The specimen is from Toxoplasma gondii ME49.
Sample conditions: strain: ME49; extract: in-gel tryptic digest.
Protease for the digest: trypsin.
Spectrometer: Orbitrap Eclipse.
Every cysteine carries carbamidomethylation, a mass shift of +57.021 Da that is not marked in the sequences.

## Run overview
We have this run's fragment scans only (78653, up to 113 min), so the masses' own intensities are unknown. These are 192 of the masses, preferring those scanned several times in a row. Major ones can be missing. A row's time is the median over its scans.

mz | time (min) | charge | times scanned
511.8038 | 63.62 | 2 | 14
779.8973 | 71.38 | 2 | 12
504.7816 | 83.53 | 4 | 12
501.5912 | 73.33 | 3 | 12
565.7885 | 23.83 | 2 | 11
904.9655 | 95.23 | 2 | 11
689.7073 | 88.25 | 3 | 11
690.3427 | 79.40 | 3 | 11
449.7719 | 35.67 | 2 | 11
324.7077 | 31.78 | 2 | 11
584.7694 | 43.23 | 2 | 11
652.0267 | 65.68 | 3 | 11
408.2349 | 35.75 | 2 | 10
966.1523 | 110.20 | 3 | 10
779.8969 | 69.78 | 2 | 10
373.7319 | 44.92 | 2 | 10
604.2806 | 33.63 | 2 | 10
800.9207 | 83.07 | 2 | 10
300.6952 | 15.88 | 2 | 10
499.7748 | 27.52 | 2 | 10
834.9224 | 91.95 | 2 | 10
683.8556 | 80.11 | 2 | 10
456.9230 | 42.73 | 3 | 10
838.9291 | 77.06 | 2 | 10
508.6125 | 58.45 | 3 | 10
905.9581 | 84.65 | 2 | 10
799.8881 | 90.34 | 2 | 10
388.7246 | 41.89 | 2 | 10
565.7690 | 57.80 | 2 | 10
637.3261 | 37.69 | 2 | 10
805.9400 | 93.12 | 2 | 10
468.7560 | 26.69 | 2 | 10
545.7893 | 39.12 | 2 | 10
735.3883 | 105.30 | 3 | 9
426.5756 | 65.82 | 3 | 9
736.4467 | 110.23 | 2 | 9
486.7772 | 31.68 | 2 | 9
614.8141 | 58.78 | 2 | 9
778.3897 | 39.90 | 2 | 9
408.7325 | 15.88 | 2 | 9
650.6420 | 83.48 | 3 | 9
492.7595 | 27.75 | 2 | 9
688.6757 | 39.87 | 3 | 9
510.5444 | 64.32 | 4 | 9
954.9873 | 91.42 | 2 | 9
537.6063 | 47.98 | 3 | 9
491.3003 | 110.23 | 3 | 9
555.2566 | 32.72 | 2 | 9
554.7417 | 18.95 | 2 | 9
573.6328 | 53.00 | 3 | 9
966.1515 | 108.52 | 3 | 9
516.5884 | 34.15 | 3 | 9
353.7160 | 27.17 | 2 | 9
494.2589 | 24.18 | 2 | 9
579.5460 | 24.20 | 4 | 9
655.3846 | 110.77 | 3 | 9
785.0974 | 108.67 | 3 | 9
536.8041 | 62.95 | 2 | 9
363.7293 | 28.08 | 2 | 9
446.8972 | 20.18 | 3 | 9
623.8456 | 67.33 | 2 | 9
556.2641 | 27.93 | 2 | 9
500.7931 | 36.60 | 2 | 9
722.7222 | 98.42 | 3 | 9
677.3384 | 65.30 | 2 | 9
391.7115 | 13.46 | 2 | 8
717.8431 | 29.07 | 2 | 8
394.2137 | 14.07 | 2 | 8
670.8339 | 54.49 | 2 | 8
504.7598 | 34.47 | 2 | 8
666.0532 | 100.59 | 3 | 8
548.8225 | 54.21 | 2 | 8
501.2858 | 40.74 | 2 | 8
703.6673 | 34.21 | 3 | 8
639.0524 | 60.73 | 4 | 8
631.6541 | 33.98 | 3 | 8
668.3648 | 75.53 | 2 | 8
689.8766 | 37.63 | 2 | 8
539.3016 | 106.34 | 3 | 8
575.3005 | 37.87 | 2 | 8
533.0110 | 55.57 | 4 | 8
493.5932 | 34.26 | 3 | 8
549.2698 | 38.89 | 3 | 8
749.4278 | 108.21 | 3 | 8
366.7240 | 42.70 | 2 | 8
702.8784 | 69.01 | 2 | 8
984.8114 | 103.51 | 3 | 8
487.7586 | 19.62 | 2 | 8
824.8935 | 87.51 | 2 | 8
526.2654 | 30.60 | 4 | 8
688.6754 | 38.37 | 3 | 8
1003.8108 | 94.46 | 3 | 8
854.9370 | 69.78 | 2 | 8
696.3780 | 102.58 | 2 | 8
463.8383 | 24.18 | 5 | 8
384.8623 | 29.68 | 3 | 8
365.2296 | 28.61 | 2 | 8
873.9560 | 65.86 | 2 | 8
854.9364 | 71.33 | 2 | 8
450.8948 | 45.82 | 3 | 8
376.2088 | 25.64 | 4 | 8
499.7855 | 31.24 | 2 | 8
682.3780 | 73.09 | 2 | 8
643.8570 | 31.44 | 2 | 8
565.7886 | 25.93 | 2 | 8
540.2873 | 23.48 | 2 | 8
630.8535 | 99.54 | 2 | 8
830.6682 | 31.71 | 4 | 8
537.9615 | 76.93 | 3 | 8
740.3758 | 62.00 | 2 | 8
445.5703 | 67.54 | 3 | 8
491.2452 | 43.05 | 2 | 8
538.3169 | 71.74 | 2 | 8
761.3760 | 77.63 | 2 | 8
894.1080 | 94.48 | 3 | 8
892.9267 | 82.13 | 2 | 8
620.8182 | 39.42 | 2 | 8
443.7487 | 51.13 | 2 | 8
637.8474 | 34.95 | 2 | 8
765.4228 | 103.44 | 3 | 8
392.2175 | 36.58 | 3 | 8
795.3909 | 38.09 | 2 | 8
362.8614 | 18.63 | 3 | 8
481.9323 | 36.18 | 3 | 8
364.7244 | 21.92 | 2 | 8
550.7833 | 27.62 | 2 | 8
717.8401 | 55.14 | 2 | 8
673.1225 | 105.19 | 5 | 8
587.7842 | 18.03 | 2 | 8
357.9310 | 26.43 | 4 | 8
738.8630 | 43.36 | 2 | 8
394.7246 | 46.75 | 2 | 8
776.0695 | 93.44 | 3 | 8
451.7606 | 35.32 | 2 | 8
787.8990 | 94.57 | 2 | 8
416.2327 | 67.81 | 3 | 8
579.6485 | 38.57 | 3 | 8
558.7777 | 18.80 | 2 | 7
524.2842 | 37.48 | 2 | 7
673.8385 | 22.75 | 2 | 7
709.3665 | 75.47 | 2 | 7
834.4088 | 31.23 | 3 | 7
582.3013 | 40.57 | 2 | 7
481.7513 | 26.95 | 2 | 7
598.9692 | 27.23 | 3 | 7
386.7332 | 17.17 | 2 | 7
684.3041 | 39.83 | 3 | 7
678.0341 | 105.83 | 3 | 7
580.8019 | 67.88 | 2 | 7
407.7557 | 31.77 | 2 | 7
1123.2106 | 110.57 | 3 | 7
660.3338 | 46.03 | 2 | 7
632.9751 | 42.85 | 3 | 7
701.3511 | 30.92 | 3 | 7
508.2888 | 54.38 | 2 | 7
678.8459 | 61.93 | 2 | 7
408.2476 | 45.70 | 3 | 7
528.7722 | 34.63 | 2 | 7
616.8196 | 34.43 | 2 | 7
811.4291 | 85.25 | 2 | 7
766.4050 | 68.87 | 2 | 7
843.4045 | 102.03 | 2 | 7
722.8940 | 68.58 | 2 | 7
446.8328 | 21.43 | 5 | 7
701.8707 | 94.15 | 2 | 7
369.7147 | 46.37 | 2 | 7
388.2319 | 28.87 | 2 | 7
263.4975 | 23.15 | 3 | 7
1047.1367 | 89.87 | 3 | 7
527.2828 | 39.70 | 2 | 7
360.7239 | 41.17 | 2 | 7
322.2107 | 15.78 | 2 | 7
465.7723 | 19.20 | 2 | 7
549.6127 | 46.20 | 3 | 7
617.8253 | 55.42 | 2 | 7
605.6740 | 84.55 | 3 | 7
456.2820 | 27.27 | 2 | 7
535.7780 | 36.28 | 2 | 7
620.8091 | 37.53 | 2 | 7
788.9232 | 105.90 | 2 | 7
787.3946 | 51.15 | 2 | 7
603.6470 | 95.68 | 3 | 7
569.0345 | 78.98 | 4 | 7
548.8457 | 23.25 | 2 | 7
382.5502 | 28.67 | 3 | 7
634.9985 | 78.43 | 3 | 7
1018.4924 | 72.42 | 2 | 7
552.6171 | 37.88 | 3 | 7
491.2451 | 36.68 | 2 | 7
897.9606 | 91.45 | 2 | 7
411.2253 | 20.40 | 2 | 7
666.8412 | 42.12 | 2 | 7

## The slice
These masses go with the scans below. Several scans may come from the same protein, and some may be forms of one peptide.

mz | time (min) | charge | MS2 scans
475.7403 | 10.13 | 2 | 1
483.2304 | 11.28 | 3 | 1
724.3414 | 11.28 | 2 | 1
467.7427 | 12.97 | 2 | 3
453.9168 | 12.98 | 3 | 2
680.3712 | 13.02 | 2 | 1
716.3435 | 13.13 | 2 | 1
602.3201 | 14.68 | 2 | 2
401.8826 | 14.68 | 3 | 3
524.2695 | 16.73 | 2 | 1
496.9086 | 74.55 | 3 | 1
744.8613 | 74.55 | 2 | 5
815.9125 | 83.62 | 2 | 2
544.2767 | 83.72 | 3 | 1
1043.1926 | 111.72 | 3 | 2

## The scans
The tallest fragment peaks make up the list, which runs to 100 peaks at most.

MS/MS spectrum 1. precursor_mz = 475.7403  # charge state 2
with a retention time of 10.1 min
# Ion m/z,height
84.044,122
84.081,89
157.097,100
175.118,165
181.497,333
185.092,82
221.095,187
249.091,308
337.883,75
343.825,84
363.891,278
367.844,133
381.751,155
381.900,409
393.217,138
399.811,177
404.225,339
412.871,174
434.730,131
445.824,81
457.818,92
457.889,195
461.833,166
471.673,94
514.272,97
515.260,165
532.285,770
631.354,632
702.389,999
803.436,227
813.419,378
Best hit: M(ox)TAVQTQR (0.99)
Protein: Transmembrane protein (TGME49_311230, A0A125YPQ0)
Peak identities: y1 (175.118), y3 (404.225), y4 (532.285), y5 (631.354), y6 (702.389), y7 (803.436), b2 (249.091), y4-H2O (514.272), y4-NH3 (515.260), y7-H2O^2 (393.217), b2-CH4SO (185.092), a2 (221.095), imm. Q-NH3 (84.044)

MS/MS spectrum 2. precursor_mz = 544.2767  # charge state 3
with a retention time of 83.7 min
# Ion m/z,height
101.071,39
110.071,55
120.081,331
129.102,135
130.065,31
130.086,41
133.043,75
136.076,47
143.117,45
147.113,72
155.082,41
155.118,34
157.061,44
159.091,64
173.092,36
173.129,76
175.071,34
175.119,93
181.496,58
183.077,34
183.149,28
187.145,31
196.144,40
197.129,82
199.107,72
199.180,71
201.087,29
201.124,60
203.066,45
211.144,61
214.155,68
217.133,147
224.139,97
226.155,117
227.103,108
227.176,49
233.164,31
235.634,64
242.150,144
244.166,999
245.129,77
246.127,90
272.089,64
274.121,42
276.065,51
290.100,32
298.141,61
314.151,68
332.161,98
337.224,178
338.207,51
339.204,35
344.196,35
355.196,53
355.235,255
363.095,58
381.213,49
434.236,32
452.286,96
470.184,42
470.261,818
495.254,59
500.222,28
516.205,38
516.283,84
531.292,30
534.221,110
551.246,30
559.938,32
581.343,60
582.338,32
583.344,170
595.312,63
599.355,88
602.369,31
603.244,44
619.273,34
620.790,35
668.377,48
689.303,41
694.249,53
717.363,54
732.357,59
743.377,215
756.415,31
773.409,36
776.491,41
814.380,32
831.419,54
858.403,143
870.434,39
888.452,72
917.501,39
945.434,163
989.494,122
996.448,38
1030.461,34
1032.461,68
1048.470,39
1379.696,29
Best hit: QLLPFSSDCLPEPK (0.99)
Protein: Transmembrane protein (TGME49_311230, A0A125YPQ0)
Peak identities: y1 (147.113), y2 (244.166), y4 (470.261), y4^2 (235.634), y5 (583.344), y6 (743.377), y7 (858.403), y8 (945.434), y9 (1032.461), b2 (242.150), b3 (355.235), b4 (452.286), b5 (599.355), b8 (888.452), b9 (1048.470), y1-H2O (129.102), y1-NH3 (130.086), y2-H2O (226.155), y3-H2O (355.196), b2-H2O (224.139), b3-H2O (337.224), b3-NH3 (338.207), b5-H2O (581.343), b6-H2O (668.377), b8-H2O (870.434), b9-H2O (1030.461), a1 (101.071), a2 (214.155), int. SS-H2O (157.061), int. SS (175.071), int. LP-CO (183.149), int. PE-CO (199.107), int. LL-CO (199.180), int. SD (203.066), int. LP (211.144), int. PF-CO (217.133), int. PE (227.103), int. LL (227.176), int. PF (245.129), int. CL-CO (246.127), int. SSD-H2O (272.089), int. CL (274.121), int. DC (276.065), int. SSD (290.100), int. PFS-H2O (314.151), int. PFS (332.161), int. SDC (363.095), int. PFSSD (534.221), int. PFSSDC (694.249), imm. F (120.081), imm. C(cam) (133.043)

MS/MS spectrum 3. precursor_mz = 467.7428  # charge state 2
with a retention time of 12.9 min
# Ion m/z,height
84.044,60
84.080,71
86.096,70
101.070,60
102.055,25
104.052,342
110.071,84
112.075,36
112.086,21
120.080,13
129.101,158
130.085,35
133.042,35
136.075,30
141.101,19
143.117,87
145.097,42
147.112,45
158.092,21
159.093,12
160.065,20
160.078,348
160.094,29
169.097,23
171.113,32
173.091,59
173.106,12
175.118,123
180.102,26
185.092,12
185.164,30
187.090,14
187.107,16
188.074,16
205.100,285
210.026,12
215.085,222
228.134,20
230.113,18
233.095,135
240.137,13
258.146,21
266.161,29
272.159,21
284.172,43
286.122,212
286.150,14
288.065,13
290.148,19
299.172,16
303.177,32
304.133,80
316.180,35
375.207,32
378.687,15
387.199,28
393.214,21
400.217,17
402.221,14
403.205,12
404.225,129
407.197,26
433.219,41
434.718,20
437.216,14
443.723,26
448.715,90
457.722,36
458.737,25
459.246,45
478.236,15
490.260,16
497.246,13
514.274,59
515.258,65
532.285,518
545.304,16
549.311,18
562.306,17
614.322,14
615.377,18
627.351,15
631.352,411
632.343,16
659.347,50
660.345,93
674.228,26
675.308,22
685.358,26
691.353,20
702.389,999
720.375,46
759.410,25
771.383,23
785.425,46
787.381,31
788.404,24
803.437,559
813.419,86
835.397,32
Relative to scan 1, this peptide measures about 16.00 Da lighter. The peaks in common include scan 1's y1, y3, y4, y5, y6 and y7. Moved by the same mass: scan 1's b2 to 233.095.
Best hit: MTAVQTQR (0.99)
Protein: Transmembrane protein (TGME49_311230, A0A125YPQ0)
Peak identities: y1 (175.118), y2 (303.177), y3 (404.225), y4 (532.285), y5 (631.352), y5^2 (316.180), y6 (702.389), y7 (803.437), y7^2 (402.221), b2 (233.095), b3 (304.133), b4 (403.205), y1-NH3 (158.092), y2-NH3 (286.150), y3-NH3 (387.199), y4-H2O (514.274), y4-NH3 (515.258), y5-NH3 (614.322), y6-NH3 (685.358), y7-H2O (785.425), y7-H2O^2 (393.214), b2-H2O (215.085), b3-H2O (286.122), a2 (205.100), a4 (375.207), prec-H2O^2 (458.737), int. AV-CO (143.117), int. TA-CO (145.097), int. AV (171.113), int. TA (173.091), int. VQ (228.134), int. QT (230.113), int. TAV (272.159), int. AVQ (299.172), int. TAVQ (400.217), imm. Q-NH3 (84.044), imm. Q (101.070), imm. M (104.052), imm. R-NH3 (112.086)

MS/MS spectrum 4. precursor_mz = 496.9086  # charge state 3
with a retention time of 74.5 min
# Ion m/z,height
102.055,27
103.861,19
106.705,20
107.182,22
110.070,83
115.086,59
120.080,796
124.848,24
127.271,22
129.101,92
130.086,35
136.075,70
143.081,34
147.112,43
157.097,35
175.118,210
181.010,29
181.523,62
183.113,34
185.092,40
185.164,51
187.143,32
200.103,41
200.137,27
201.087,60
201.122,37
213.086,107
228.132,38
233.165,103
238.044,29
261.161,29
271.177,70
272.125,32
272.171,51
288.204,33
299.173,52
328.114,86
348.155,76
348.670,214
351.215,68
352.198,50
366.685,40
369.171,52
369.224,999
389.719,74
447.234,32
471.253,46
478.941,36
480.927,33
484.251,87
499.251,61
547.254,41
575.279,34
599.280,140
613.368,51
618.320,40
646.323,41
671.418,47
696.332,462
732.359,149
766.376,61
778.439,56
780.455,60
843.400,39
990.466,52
Best hit: AAGVAEFFPDDPPR (0.99)
Protein: Transmembrane protein (TGME49_311230, A0A125YPQ0)
Peak identities: y1 (175.118), y2 (272.171), y3 (369.224), y4 (484.251), y5 (599.280), y6 (696.332), y6^2 (348.670), y7 (843.400), y8 (990.466), b2 (143.081), b3 (200.103), b4 (299.173), b6 (499.251), b7 (646.323), y3-H2O (351.215), b5-H2O (352.198), a2 (115.086), a4 (271.177), a6 (471.253), a7 (618.320), int. GV-CO (129.101), int. GV (157.097), int. PD-CO (185.092), int. AE (201.087), int. PD (213.086), int. AGV (228.132), int. PDD (328.114), int. AEF (348.155), imm. E (102.055), imm. F (120.080)

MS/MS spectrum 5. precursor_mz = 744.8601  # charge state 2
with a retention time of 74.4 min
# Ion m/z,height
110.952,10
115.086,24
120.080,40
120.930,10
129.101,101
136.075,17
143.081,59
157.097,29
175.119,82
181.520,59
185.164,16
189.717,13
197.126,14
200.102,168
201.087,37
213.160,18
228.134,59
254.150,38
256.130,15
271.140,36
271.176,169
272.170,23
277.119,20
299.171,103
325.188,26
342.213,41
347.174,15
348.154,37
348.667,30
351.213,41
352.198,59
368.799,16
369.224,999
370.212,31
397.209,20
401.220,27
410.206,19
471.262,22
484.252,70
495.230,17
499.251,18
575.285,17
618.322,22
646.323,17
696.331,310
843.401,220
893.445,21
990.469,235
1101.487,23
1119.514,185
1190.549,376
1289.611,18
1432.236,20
The same neutral mass as scan 4, in a different charge state and at about the same time. Shared peaks include that scan's b7, y1, y2, y3, y4, y6, y7 and y8.
Best hit: AAGVAEFFPDDPPR (0.99)
Protein: Transmembrane protein (TGME49_311230, A0A125YPQ0)
Peak identities: y1 (175.119), y2 (272.170), y3 (369.224), y4 (484.252), y6 (696.331), y7 (843.401), y8 (990.469), y9 (1119.514), y10 (1190.549), y11 (1289.611), b2 (143.081), b3 (200.102), b4 (299.171), b5 (370.212), b6 (499.251), b7 (646.323), y3-H2O (351.213), y9-H2O (1101.487), b5-H2O (352.198), a2 (115.086), a4 (271.176), a5 (342.213), a7 (618.322), int. GV-CO (129.101), int. GV (157.097), int. AE (201.087), int. AGV (228.134), int. EF (277.119), int. AEF (348.154), imm. F (120.080)

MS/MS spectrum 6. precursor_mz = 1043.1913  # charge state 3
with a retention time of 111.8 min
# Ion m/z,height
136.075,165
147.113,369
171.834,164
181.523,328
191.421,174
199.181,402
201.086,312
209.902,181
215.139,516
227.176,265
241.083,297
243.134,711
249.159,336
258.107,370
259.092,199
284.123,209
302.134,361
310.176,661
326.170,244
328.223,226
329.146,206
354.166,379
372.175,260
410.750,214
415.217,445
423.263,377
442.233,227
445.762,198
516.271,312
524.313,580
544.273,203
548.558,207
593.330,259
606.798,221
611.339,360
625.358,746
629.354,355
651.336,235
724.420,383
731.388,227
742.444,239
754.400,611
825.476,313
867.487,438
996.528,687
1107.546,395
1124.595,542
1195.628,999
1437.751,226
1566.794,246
Best hit: ILTAETLTGCSTAELEELAQELETTLYK (0.99)
Protein: Transmembrane protein (TGME49_311230, A0A125YPQ0)
Peak identities: y1 (147.113), y2 (310.176), y3 (423.263), y4 (524.313), y5 (625.358), y6 (754.400), y7 (867.487), y8 (996.528), y9 (1124.595), y10 (1195.628), y12 (1437.751), y13 (1566.794), b2 (227.176), b3 (328.223), b6 (629.354), b7 (742.444), y9-NH3 (1107.546), b6-H2O (611.339), b7-H2O (724.420), b8-H2O (825.476), a2 (199.181), int. AE (201.086), int. LT (215.139), int. EE-H2O (241.083), int. EL (243.134), int. QE (258.107), int. EE (259.092), int. TAE-H2O (284.123), int. TAE (302.134), int. AQE (329.146), int. ELE-H2O (354.166), int. ELE (372.175), int. ELAQ (442.233), imm. Y (136.075)

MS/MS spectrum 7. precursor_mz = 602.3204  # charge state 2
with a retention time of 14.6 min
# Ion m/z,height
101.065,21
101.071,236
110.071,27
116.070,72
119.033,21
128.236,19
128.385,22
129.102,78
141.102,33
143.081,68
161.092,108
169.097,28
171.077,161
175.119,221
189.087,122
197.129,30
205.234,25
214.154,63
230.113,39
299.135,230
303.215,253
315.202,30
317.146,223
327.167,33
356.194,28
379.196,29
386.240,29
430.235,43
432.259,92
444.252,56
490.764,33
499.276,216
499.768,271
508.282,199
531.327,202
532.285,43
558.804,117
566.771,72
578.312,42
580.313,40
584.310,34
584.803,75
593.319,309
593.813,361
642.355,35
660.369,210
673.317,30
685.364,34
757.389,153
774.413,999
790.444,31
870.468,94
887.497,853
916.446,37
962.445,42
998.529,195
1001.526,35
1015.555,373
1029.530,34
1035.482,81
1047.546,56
Best hit: STQLNEVEKR (0.99)
Protein: Transmembrane protein (TGME49_311230, A0A125YPQ0)
Peak identities: y1 (175.119), y2 (303.215), y3 (432.259), y4 (531.327), y5 (660.369), y6 (774.413), y7 (887.497), y7^2 (444.252), y8 (1015.555), y8^2 (508.282), y9^2 (558.804), b2 (189.087), b3 (317.146), b4 (430.235), b6 (673.317), b9 (1029.530), y5-H2O (642.355), y6-NH3 (757.389), y6-NH3^2 (379.196), y7-NH3 (870.468), y8-NH3 (998.529), y8-H2O^2 (499.276), y8-NH3^2 (499.768), b2-H2O (171.077), b3-H2O (299.135), a2 (161.092), a9 (1001.526), prec-H2O^2 (593.319), prec-NH3^2 (593.813), int. TQ (230.113), int. QLN (356.194), imm. Q (101.071)

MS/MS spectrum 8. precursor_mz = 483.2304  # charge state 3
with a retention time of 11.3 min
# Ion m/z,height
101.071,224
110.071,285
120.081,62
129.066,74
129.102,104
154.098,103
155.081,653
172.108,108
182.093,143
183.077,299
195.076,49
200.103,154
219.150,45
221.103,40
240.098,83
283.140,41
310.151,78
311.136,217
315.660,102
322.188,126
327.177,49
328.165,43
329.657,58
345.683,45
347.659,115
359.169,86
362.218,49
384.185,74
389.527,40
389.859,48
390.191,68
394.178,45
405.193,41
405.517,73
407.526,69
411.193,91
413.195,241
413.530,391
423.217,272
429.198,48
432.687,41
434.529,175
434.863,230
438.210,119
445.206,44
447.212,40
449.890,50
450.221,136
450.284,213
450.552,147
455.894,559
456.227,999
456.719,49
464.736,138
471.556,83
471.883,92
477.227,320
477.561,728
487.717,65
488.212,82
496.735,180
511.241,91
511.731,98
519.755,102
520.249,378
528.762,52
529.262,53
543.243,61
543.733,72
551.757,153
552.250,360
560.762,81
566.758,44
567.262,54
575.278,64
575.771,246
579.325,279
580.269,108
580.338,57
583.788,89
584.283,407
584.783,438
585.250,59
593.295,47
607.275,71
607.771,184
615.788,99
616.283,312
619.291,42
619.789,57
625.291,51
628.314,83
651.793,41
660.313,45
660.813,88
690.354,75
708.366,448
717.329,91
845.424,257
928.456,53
Best hit: QAQQM(ox)HEEFRK (0.99)
Protein: Transmembrane protein (TGME49_311230, A0A125YPQ0)
Peak identities: y3 (450.284), y4 (579.325), y5 (708.366), y6 (845.424), y6^2 (423.217), y7^2 (496.735), y8^2 (560.762), y10^2 (660.313), b2 (200.103), b3 (328.165), y1-H2O (129.102), y5-H2O (690.354), y5-H2O^2 (345.683), y7-CH4SO^2 (464.736), y8-CH4SO^2 (528.762), y8-H2O^2 (551.757), y8-NH3^2 (552.250), y9-H2O^2 (615.788), y9-NH3^2 (616.283), y10-CH4SO^2 (628.314), y10-NH3^2 (651.793), b2-H2O (182.093), b2-NH3 (183.077), b3-H2O (310.151), b3-NH3 (311.136), b4-H2O (438.210), b5-H2O (585.250), a1 (101.071), a2 (172.108), prec-H2O^3 (477.227), prec-NH3^3 (477.561), imm. H (110.071), imm. F (120.081), y8-CH4SO^2 isotope (529.262)

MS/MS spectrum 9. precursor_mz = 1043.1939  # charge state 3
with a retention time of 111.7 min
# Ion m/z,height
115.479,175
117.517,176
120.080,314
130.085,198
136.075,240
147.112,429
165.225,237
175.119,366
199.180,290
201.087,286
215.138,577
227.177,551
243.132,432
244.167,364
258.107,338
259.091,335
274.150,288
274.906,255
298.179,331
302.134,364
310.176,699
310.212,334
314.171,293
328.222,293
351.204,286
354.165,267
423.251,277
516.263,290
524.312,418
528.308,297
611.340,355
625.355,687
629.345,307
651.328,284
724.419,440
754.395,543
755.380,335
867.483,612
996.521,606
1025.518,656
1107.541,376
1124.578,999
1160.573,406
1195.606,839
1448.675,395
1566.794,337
Same precursor as scan 6 and at about the same time. Shared peaks include scan 6's y4, y5, y6, y7, y8, y9, y10 and y13.
Best hit: ILTAETLTGCSTAELEELAQELETTLYK (0.99)
Protein: Transmembrane protein (TGME49_311230, A0A125YPQ0)
Peak identities: y1 (147.112), y2 (310.176), y4 (524.312), y5 (625.355), y6 (754.395), y7 (867.483), y8 (996.521), y9 (1124.578), y10 (1195.606), y13 (1566.794), b2 (227.177), b3 (328.222), b5 (528.308), b6 (629.345), b14 (1448.675), y1-NH3 (130.085), y9-NH3 (1107.541), y18-H2O^2 (1025.518), b3-H2O (310.212), b6-H2O (611.340), b7-H2O (724.419), a2 (199.180), int. AE (201.087), int. LT (215.138), int. EL (243.132), int. QE (258.107), int. EE (259.091), int. TAE (302.134), int. AEL (314.171), imm. Y (136.075)

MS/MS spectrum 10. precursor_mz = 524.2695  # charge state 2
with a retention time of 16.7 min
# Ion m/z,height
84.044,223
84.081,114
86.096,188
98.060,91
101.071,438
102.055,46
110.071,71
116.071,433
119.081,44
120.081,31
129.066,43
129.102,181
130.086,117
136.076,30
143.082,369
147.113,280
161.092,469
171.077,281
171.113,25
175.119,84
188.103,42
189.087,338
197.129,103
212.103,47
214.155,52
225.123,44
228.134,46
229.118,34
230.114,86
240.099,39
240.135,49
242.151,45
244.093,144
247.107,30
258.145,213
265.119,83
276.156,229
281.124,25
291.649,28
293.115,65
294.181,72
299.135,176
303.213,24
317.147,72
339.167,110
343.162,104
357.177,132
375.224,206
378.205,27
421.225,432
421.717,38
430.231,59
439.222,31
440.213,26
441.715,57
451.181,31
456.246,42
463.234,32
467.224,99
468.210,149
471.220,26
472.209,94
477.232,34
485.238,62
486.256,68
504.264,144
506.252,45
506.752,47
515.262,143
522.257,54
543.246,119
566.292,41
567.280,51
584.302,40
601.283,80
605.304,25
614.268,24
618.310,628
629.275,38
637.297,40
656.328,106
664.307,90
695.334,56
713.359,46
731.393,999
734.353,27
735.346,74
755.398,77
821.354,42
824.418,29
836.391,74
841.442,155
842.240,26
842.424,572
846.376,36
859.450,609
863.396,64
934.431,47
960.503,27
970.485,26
Relative to scan 7, this peptide measures about 156.10 Da lighter. Shared peaks include that scan's b2, b3 and b4. Moved by the same mass: that scan's y2 to 147.113 (y1 here), y3 to 276.156 (y2 here), y4 to 375.224 (y3 here), y5 to 504.264 (y4 here), y6 to 618.310 (y5 here).
Best hit: STQLNEVEK (0.99)
Protein: Transmembrane protein (TGME49_311230, A0A125YPQ0)
Peak identities: y1 (147.113), y2 (276.156), y3 (375.224), y4 (504.264), y5 (618.310), y6 (731.393), y7 (859.450), y8 (960.503), b2 (189.087), b3 (317.147), b4 (430.231), y1-H2O (129.102), y1-NH3 (130.086), y2-H2O (258.145), y4-H2O (486.256), y5-NH3 (601.283), y7-H2O (841.442), y7-NH3 (842.424), y7-H2O^2 (421.225), y7-NH3^2 (421.717), b2-H2O (171.077), b3-H2O (299.135), a2 (161.092), prec-H2O^2 (515.262), int. TQ-H2O (212.103), int. QL-CO (214.155), int. LN (228.134), int. EV (229.118), int. TQ (230.114), int. QL (242.151), int. NE (244.093), int. LNE-H2O (339.167), int. NEV (343.162), int. LNE (357.177), int. LNEV (456.246), int. QLNE (485.238), imm. E-H2O (84.044), imm. K-NH3 (84.081), imm. L/I (86.096), imm. Q (101.071), imm. E (102.055)

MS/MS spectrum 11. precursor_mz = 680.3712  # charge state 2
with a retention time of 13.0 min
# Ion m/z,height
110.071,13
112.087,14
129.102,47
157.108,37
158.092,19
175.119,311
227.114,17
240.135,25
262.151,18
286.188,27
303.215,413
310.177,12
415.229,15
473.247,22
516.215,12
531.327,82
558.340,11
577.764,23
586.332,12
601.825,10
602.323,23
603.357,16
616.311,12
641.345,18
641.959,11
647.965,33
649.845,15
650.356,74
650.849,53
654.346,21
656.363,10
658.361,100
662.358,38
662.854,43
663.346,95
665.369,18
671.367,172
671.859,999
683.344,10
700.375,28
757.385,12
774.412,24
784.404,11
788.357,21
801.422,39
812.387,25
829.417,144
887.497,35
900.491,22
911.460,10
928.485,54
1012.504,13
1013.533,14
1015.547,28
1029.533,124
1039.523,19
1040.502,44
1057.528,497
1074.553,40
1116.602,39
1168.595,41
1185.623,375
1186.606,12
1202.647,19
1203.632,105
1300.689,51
Relative to scan 7, the neutral mass is about 156.10 Da heavier. Recurring here: scan 7's y1, y2, y4, y6, y7 and y8. Moved by the same mass: that scan's b3 to 473.247 (b4 here), b4 to 586.332 (b5 here), b6 to 829.417 (b7 here), b9 to 1185.623 (b10 here).
Best hit: RSTQLNEVEKR (0.99)
Protein: Transmembrane protein (TGME49_311230, A0A125YPQ0)
Peak identities: y1 (175.119), y2 (303.215), y4 (531.327), y6 (774.412), y7 (887.497), y8 (1015.547), y9 (1116.602), y10 (1203.632), y10^2 (602.323), b4 (473.247), b5 (586.332), b6 (700.375), b7 (829.417), b8 (928.485), b9 (1057.528), b10 (1185.623), y1-H2O (157.108), y1-NH3 (158.092), y2-NH3 (286.188), y3-NH3 (415.229), y6-NH3 (757.385), y10-NH3 (1186.606), b2-NH3 (227.114), b6-NH3 (683.344), b7-NH3 (812.387), b8-NH3 (911.460), b9-H2O (1039.523), b9-NH3 (1040.502), b10-NH3 (1168.595), a5 (558.340), a7 (801.422), a8 (900.491), a9 (1029.533), prec-H2O^2 (671.367), prec-NH3^2 (671.859), imm. R-NH3 (112.087)

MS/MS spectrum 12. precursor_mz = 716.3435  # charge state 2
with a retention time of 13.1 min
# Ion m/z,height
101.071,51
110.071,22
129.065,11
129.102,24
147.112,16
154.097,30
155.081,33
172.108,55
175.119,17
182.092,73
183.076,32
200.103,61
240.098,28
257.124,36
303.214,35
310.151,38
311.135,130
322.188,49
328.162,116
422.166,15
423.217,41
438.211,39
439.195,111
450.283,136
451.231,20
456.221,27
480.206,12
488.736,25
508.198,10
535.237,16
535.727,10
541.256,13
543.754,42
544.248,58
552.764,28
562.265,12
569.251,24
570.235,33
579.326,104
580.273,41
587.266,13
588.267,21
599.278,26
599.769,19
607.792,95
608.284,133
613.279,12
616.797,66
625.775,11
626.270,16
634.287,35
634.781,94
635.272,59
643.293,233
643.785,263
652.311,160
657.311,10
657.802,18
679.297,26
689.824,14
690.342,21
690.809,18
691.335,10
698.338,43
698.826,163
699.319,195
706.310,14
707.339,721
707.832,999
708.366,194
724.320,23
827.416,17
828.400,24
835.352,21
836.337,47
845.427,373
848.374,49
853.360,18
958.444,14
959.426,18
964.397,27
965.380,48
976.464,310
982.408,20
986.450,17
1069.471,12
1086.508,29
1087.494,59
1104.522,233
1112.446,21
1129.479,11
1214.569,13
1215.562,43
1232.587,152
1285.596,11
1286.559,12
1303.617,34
Compared with scan 8, this peptide measures about 16.00 Da lighter. The peaks in common include scan 8's b2, b3, y3, y4, y5, y6 and y6^2. Shifted by that mass, divided by the ion's charge: that scan's y7^2 to 488.736, y8^2 to 552.764, y10^2 to 652.311.
Best hit: QAQQMHEEFRK (0.99)
Protein: Transmembrane protein (TGME49_311230, A0A125YPQ0)
Peak identities: y1 (147.112), y2 (303.214), y3 (450.283), y4 (579.326), y5 (708.366), y6 (845.427), y6^2 (423.217), y7 (976.464), y7^2 (488.736), y8 (1104.522), y8^2 (552.764), y9 (1232.587), y9^2 (616.797), y10 (1303.617), y10^2 (652.311), b2 (200.103), b3 (328.162), b4 (456.221), b5 (587.266), b6 (724.320), b7 (853.360), b8 (982.408), b9 (1129.479), b10 (1285.596), b10^2 (643.293), y1-H2O (129.102), y5-NH3 (691.335), y6-H2O (827.416), y6-NH3 (828.400), y7-H2O (958.444), y7-NH3 (959.426), y8-H2O (1086.508), y8-NH3 (1087.494), y8-H2O^2 (543.754), y8-NH3^2 (544.248), y9-H2O (1214.569), y9-NH3 (1215.562), y9-H2O^2 (607.792), y9-NH3^2 (608.284), b2-H2O (182.092), b2-NH3 (183.076), b3-H2O (310.151), b3-NH3 (311.135), b4-H2O (438.211), b4-NH3 (439.195), b5-H2O (569.251), b5-NH3 (570.235), b6-H2O (706.310), b7-H2O (835.352), b7-NH3 (836.337), b8-H2O (964.397), b8-NH3 (965.380), b9-NH3 (1112.446), b10-H2O^2 (634.287), b10-NH3^2 (634.781), a1 (101.071), a2 (172.108), prec-H2O^2 (707.339), prec-NH3^2 (707.832), int. QQ (257.124), int. EEFR (562.265), imm. H (110.071)

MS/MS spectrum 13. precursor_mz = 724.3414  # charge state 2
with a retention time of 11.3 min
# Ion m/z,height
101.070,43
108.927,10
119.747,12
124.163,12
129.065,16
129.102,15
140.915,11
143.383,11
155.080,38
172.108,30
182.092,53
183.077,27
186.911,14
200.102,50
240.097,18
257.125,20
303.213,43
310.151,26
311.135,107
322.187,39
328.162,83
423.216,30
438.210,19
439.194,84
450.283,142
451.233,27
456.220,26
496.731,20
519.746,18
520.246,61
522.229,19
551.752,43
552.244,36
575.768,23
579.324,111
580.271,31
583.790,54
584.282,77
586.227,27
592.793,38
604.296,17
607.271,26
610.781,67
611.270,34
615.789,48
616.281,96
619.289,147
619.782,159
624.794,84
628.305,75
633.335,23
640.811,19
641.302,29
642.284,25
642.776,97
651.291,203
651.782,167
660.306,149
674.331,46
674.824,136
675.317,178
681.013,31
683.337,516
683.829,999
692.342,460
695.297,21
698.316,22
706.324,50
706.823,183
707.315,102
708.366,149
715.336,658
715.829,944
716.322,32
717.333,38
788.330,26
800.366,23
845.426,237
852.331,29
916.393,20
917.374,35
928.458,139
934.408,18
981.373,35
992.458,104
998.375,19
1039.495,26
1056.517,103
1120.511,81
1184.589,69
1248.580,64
The same neutral mass as scan 8, at another charge and at about the same time. Recurring here: scan 8's b3, y3, y4, y5, y6, y6^2, y7^2 and y10^2.
Best hit: QAQQM(ox)HEEFRK (0.99)
Protein: Transmembrane protein (TGME49_311230, A0A125YPQ0)
Peak identities: y2 (303.213), y3 (450.283), y4 (579.324), y5 (708.366), y6 (845.426), y6^2 (423.216), y7 (992.458), y7^2 (496.731), y8 (1120.511), y9 (1248.580), y9^2 (624.794), y10^2 (660.306), b2 (200.102), b3 (328.162), b4 (456.220), b10^2 (651.291), y1-H2O (129.102), y7-CH4SO (928.458), y8-CH4SO (1056.517), y8-H2O^2 (551.752), y8-NH3^2 (552.244), y9-CH4SO^2 (592.793), y9-H2O^2 (615.789), y9-NH3^2 (616.281), b2-H2O (182.092), b2-NH3 (183.077), b3-H2O (310.151), b3-NH3 (311.135), b4-H2O (438.210), b4-NH3 (439.194), b5-NH3 (586.227), b7-NH3 (852.331), b8-NH3 (981.373), b10-H2O^2 (642.284), b10-NH3^2 (642.776), a1 (101.070), a2 (172.108), prec-CH4SO^2 (692.342), prec-H2O^2 (715.336), prec-NH3^2 (715.829), int. QQ (257.125)

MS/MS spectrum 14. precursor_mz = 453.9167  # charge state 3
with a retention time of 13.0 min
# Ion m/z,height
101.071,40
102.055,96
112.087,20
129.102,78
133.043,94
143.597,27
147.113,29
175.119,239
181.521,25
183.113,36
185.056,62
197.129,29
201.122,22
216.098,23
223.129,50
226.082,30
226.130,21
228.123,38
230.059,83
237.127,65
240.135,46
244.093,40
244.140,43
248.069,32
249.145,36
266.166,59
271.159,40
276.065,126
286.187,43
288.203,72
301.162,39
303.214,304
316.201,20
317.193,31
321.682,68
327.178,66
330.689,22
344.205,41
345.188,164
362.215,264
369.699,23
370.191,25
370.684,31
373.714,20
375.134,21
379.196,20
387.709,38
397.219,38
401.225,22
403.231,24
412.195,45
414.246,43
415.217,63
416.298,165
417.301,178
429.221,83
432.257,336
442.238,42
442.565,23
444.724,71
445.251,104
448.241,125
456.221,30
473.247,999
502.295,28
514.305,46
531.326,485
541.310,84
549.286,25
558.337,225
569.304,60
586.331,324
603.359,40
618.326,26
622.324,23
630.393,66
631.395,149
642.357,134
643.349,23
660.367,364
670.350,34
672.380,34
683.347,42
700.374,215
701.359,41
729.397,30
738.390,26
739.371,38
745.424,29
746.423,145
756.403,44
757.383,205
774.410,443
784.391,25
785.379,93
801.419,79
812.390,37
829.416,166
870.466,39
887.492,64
Same neutral mass as scan 11, in a different charge state and at about the same time. Recurring here: that scan's b5, b6, b7, y1, y2, y4, y6 and y7.
Best hit: RSTQLNEVEKR (0.99)
Protein: Transmembrane protein (TGME49_311230, A0A125YPQ0)
Peak identities: y1 (175.119), y2 (303.214), y3 (432.257), y4 (531.326), y4^2 (266.166), y5 (660.367), y5^2 (330.689), y6 (774.410), y6^2 (387.709), y7 (887.492), b2 (244.140), b3 (345.188), b4 (473.247), b4^2 (237.127), b5 (586.331), b6 (700.374), b7 (829.416), y2-NH3 (286.187), y2-NH3^2 (143.597), y3-H2O (414.246), y5-H2O (642.357), y5-H2O^2 (321.682), y6-H2O (756.403), y6-NH3 (757.383), y6-NH3^2 (379.196), y7-NH3 (870.466), b2-H2O (226.130), b3-H2O (327.178), b4-NH3 (456.221), b4-H2O^2 (228.123), b5-NH3 (569.304), b6-NH3 (683.347), b7-NH3 (812.390), a3 (317.193), a4 (445.251), a5 (558.337), a6 (672.380), a7 (801.419), prec-NH3^3 (448.241), int. NE-CO (216.098), int. NE-H2O (226.082), int. NE (244.093), imm. Q (101.071), imm. E (102.055), imm. R-NH3 (112.087)
Likely co-fragmented peptide: CDVDIRK (2+), giving y1 (147.113), b2 (276.065), b3 (375.134), y3 (416.298), y5 (630.393), y6 (745.424)

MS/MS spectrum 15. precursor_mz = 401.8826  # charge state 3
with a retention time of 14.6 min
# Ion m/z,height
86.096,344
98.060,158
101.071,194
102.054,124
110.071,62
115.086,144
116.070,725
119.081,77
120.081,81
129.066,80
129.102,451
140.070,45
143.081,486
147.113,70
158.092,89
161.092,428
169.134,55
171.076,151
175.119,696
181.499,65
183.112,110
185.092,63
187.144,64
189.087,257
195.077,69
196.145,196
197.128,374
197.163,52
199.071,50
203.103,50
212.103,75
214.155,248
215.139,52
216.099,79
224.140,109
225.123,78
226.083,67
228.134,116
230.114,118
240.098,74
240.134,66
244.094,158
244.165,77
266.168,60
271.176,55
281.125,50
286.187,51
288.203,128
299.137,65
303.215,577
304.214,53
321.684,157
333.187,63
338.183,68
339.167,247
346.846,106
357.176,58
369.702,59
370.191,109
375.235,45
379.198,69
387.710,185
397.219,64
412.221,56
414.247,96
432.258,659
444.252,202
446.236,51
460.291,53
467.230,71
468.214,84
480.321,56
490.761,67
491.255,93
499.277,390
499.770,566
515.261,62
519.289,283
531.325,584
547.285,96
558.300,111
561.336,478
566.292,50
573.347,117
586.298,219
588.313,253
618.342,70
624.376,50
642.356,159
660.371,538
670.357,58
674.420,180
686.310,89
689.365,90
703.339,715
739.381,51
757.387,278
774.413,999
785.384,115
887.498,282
Same neutral mass as scan 7, in a different charge state and at about the same time. Shared peaks include scan 7's y1, y2, y3, y4, y5, y6, y7 and y7^2.
Best hit: STQLNEVEKR (0.99)
Protein: Transmembrane protein (TGME49_311230, A0A125YPQ0)
Peak identities: y1 (175.119), y2 (303.215), y3 (432.258), y4 (531.325), y4^2 (266.168), y5 (660.371), y6 (774.413), y6^2 (387.710), y7 (887.498), y7^2 (444.252), b2 (189.087), b9^2 (515.261), y1-NH3 (158.092), y2-NH3 (286.187), y3-H2O (414.247), y5-H2O (642.356), y5-H2O^2 (321.684), y6-NH3 (757.387), y6-NH3^2 (379.198), y8-H2O^2 (499.277), y8-NH3^2 (499.770), b2-H2O (171.076), b3-H2O (299.137), b4-H2O (412.221), a2 (161.092), int. TQ-H2O (212.103), int. NE-CO (216.099), int. NE-H2O (226.083), int. LN (228.134), int. TQ (230.114), int. NE (244.094), int. LNE-H2O (339.167), int. LNE (357.176), imm. L/I (86.096), imm. Q (101.071), imm. E (102.054)

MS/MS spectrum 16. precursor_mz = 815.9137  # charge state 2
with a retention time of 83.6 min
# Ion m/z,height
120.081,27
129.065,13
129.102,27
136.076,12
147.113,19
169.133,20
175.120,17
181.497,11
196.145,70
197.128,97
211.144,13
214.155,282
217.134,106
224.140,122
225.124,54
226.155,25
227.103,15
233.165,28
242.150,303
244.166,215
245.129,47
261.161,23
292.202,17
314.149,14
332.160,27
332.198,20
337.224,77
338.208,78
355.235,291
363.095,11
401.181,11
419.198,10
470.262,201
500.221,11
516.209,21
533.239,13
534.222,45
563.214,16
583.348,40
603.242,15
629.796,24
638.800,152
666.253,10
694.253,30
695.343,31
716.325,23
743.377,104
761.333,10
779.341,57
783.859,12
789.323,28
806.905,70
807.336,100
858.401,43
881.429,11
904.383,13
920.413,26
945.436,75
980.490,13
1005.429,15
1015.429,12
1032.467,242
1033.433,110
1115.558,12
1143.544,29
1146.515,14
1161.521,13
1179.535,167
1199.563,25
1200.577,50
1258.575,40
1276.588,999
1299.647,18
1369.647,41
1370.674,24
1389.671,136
Same neutral mass as scan 2, in a different charge state and at about the same time. The peaks in common include scan 2's y1, y2, y4, y5, y6, y7, y8 and y9.
Best hit: QLLPFSSDCLPEPK (0.99)
Protein: Transmembrane protein (TGME49_311230, A0A125YPQ0)
Peak identities: y1 (147.113), y2 (244.166), y4 (470.262), y5 (583.348), y6 (743.377), y7 (858.401), y8 (945.436), y9 (1032.467), y10 (1179.535), y11 (1276.588), y11^2 (638.800), y12 (1389.671), y12^2 (695.343), b2 (242.150), b3 (355.235), y1-H2O (129.102), y2-H2O (226.155), y10-H2O (1161.521), y11-H2O (1258.575), y11-H2O^2 (629.796), b2-H2O (224.140), b2-NH3 (225.124), b3-H2O (337.224), b3-NH3 (338.208), b10-H2O (1143.544), b12-H2O (1369.647), a2 (214.155), prec-H2O^2 (806.905), int. LP (211.144), int. PF-CO (217.134), int. PE (227.103), int. PF (245.129), int. PFS-H2O (314.149), int. PFS (332.160), int. SDC (363.095), int. CLPE (500.221), int. PFSSD (534.222), int. PFSSDC (694.253), imm. F (120.081)

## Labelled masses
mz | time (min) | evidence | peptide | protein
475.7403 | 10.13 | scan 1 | M(ox)TAVQTQR | Transmembrane protein (A0A125YPQ0)
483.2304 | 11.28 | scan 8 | QAQQM(ox)HEEFRK | Transmembrane protein (A0A125YPQ0)
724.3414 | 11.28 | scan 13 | QAQQM(ox)HEEFRK | Transmembrane protein (A0A125YPQ0)
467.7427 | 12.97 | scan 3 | MTAVQTQR | Transmembrane protein (A0A125YPQ0)
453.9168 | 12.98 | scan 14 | RSTQLNEVEKR | Transmembrane protein (A0A125YPQ0)
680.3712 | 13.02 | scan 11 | RSTQLNEVEKR | Transmembrane protein (A0A125YPQ0)
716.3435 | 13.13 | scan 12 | QAQQMHEEFRK | Transmembrane protein (A0A125YPQ0)
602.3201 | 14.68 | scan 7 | STQLNEVEKR | Transmembrane protein (A0A125YPQ0)
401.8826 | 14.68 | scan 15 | STQLNEVEKR | Transmembrane protein (A0A125YPQ0)
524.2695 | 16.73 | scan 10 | STQLNEVEK | Transmembrane protein (A0A125YPQ0)
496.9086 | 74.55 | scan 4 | AAGVAEFFPDDPPR | Transmembrane protein (A0A125YPQ0)
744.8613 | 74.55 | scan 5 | AAGVAEFFPDDPPR | Transmembrane protein (A0A125YPQ0)
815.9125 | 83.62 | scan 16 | QLLPFSSDCLPEPK | Transmembrane protein (A0A125YPQ0)
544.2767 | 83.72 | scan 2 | QLLPFSSDCLPEPK | Transmembrane protein (A0A125YPQ0)
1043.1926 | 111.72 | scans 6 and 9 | ILTAETLTGCSTAELEELAQELETTLYK | Transmembrane protein (A0A125YPQ0)

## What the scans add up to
- Scans 1, 2, 3, 4, 5, 6, 7, 8, 9, 10, 11, 12, 13, 14, 15 and 16: 8 peptides of Transmembrane protein (TGME49_311230, A0A125YPQ0). These scans cover residues 3538-3548, 3551-3614 and 3652-3662 of its 4690 residues.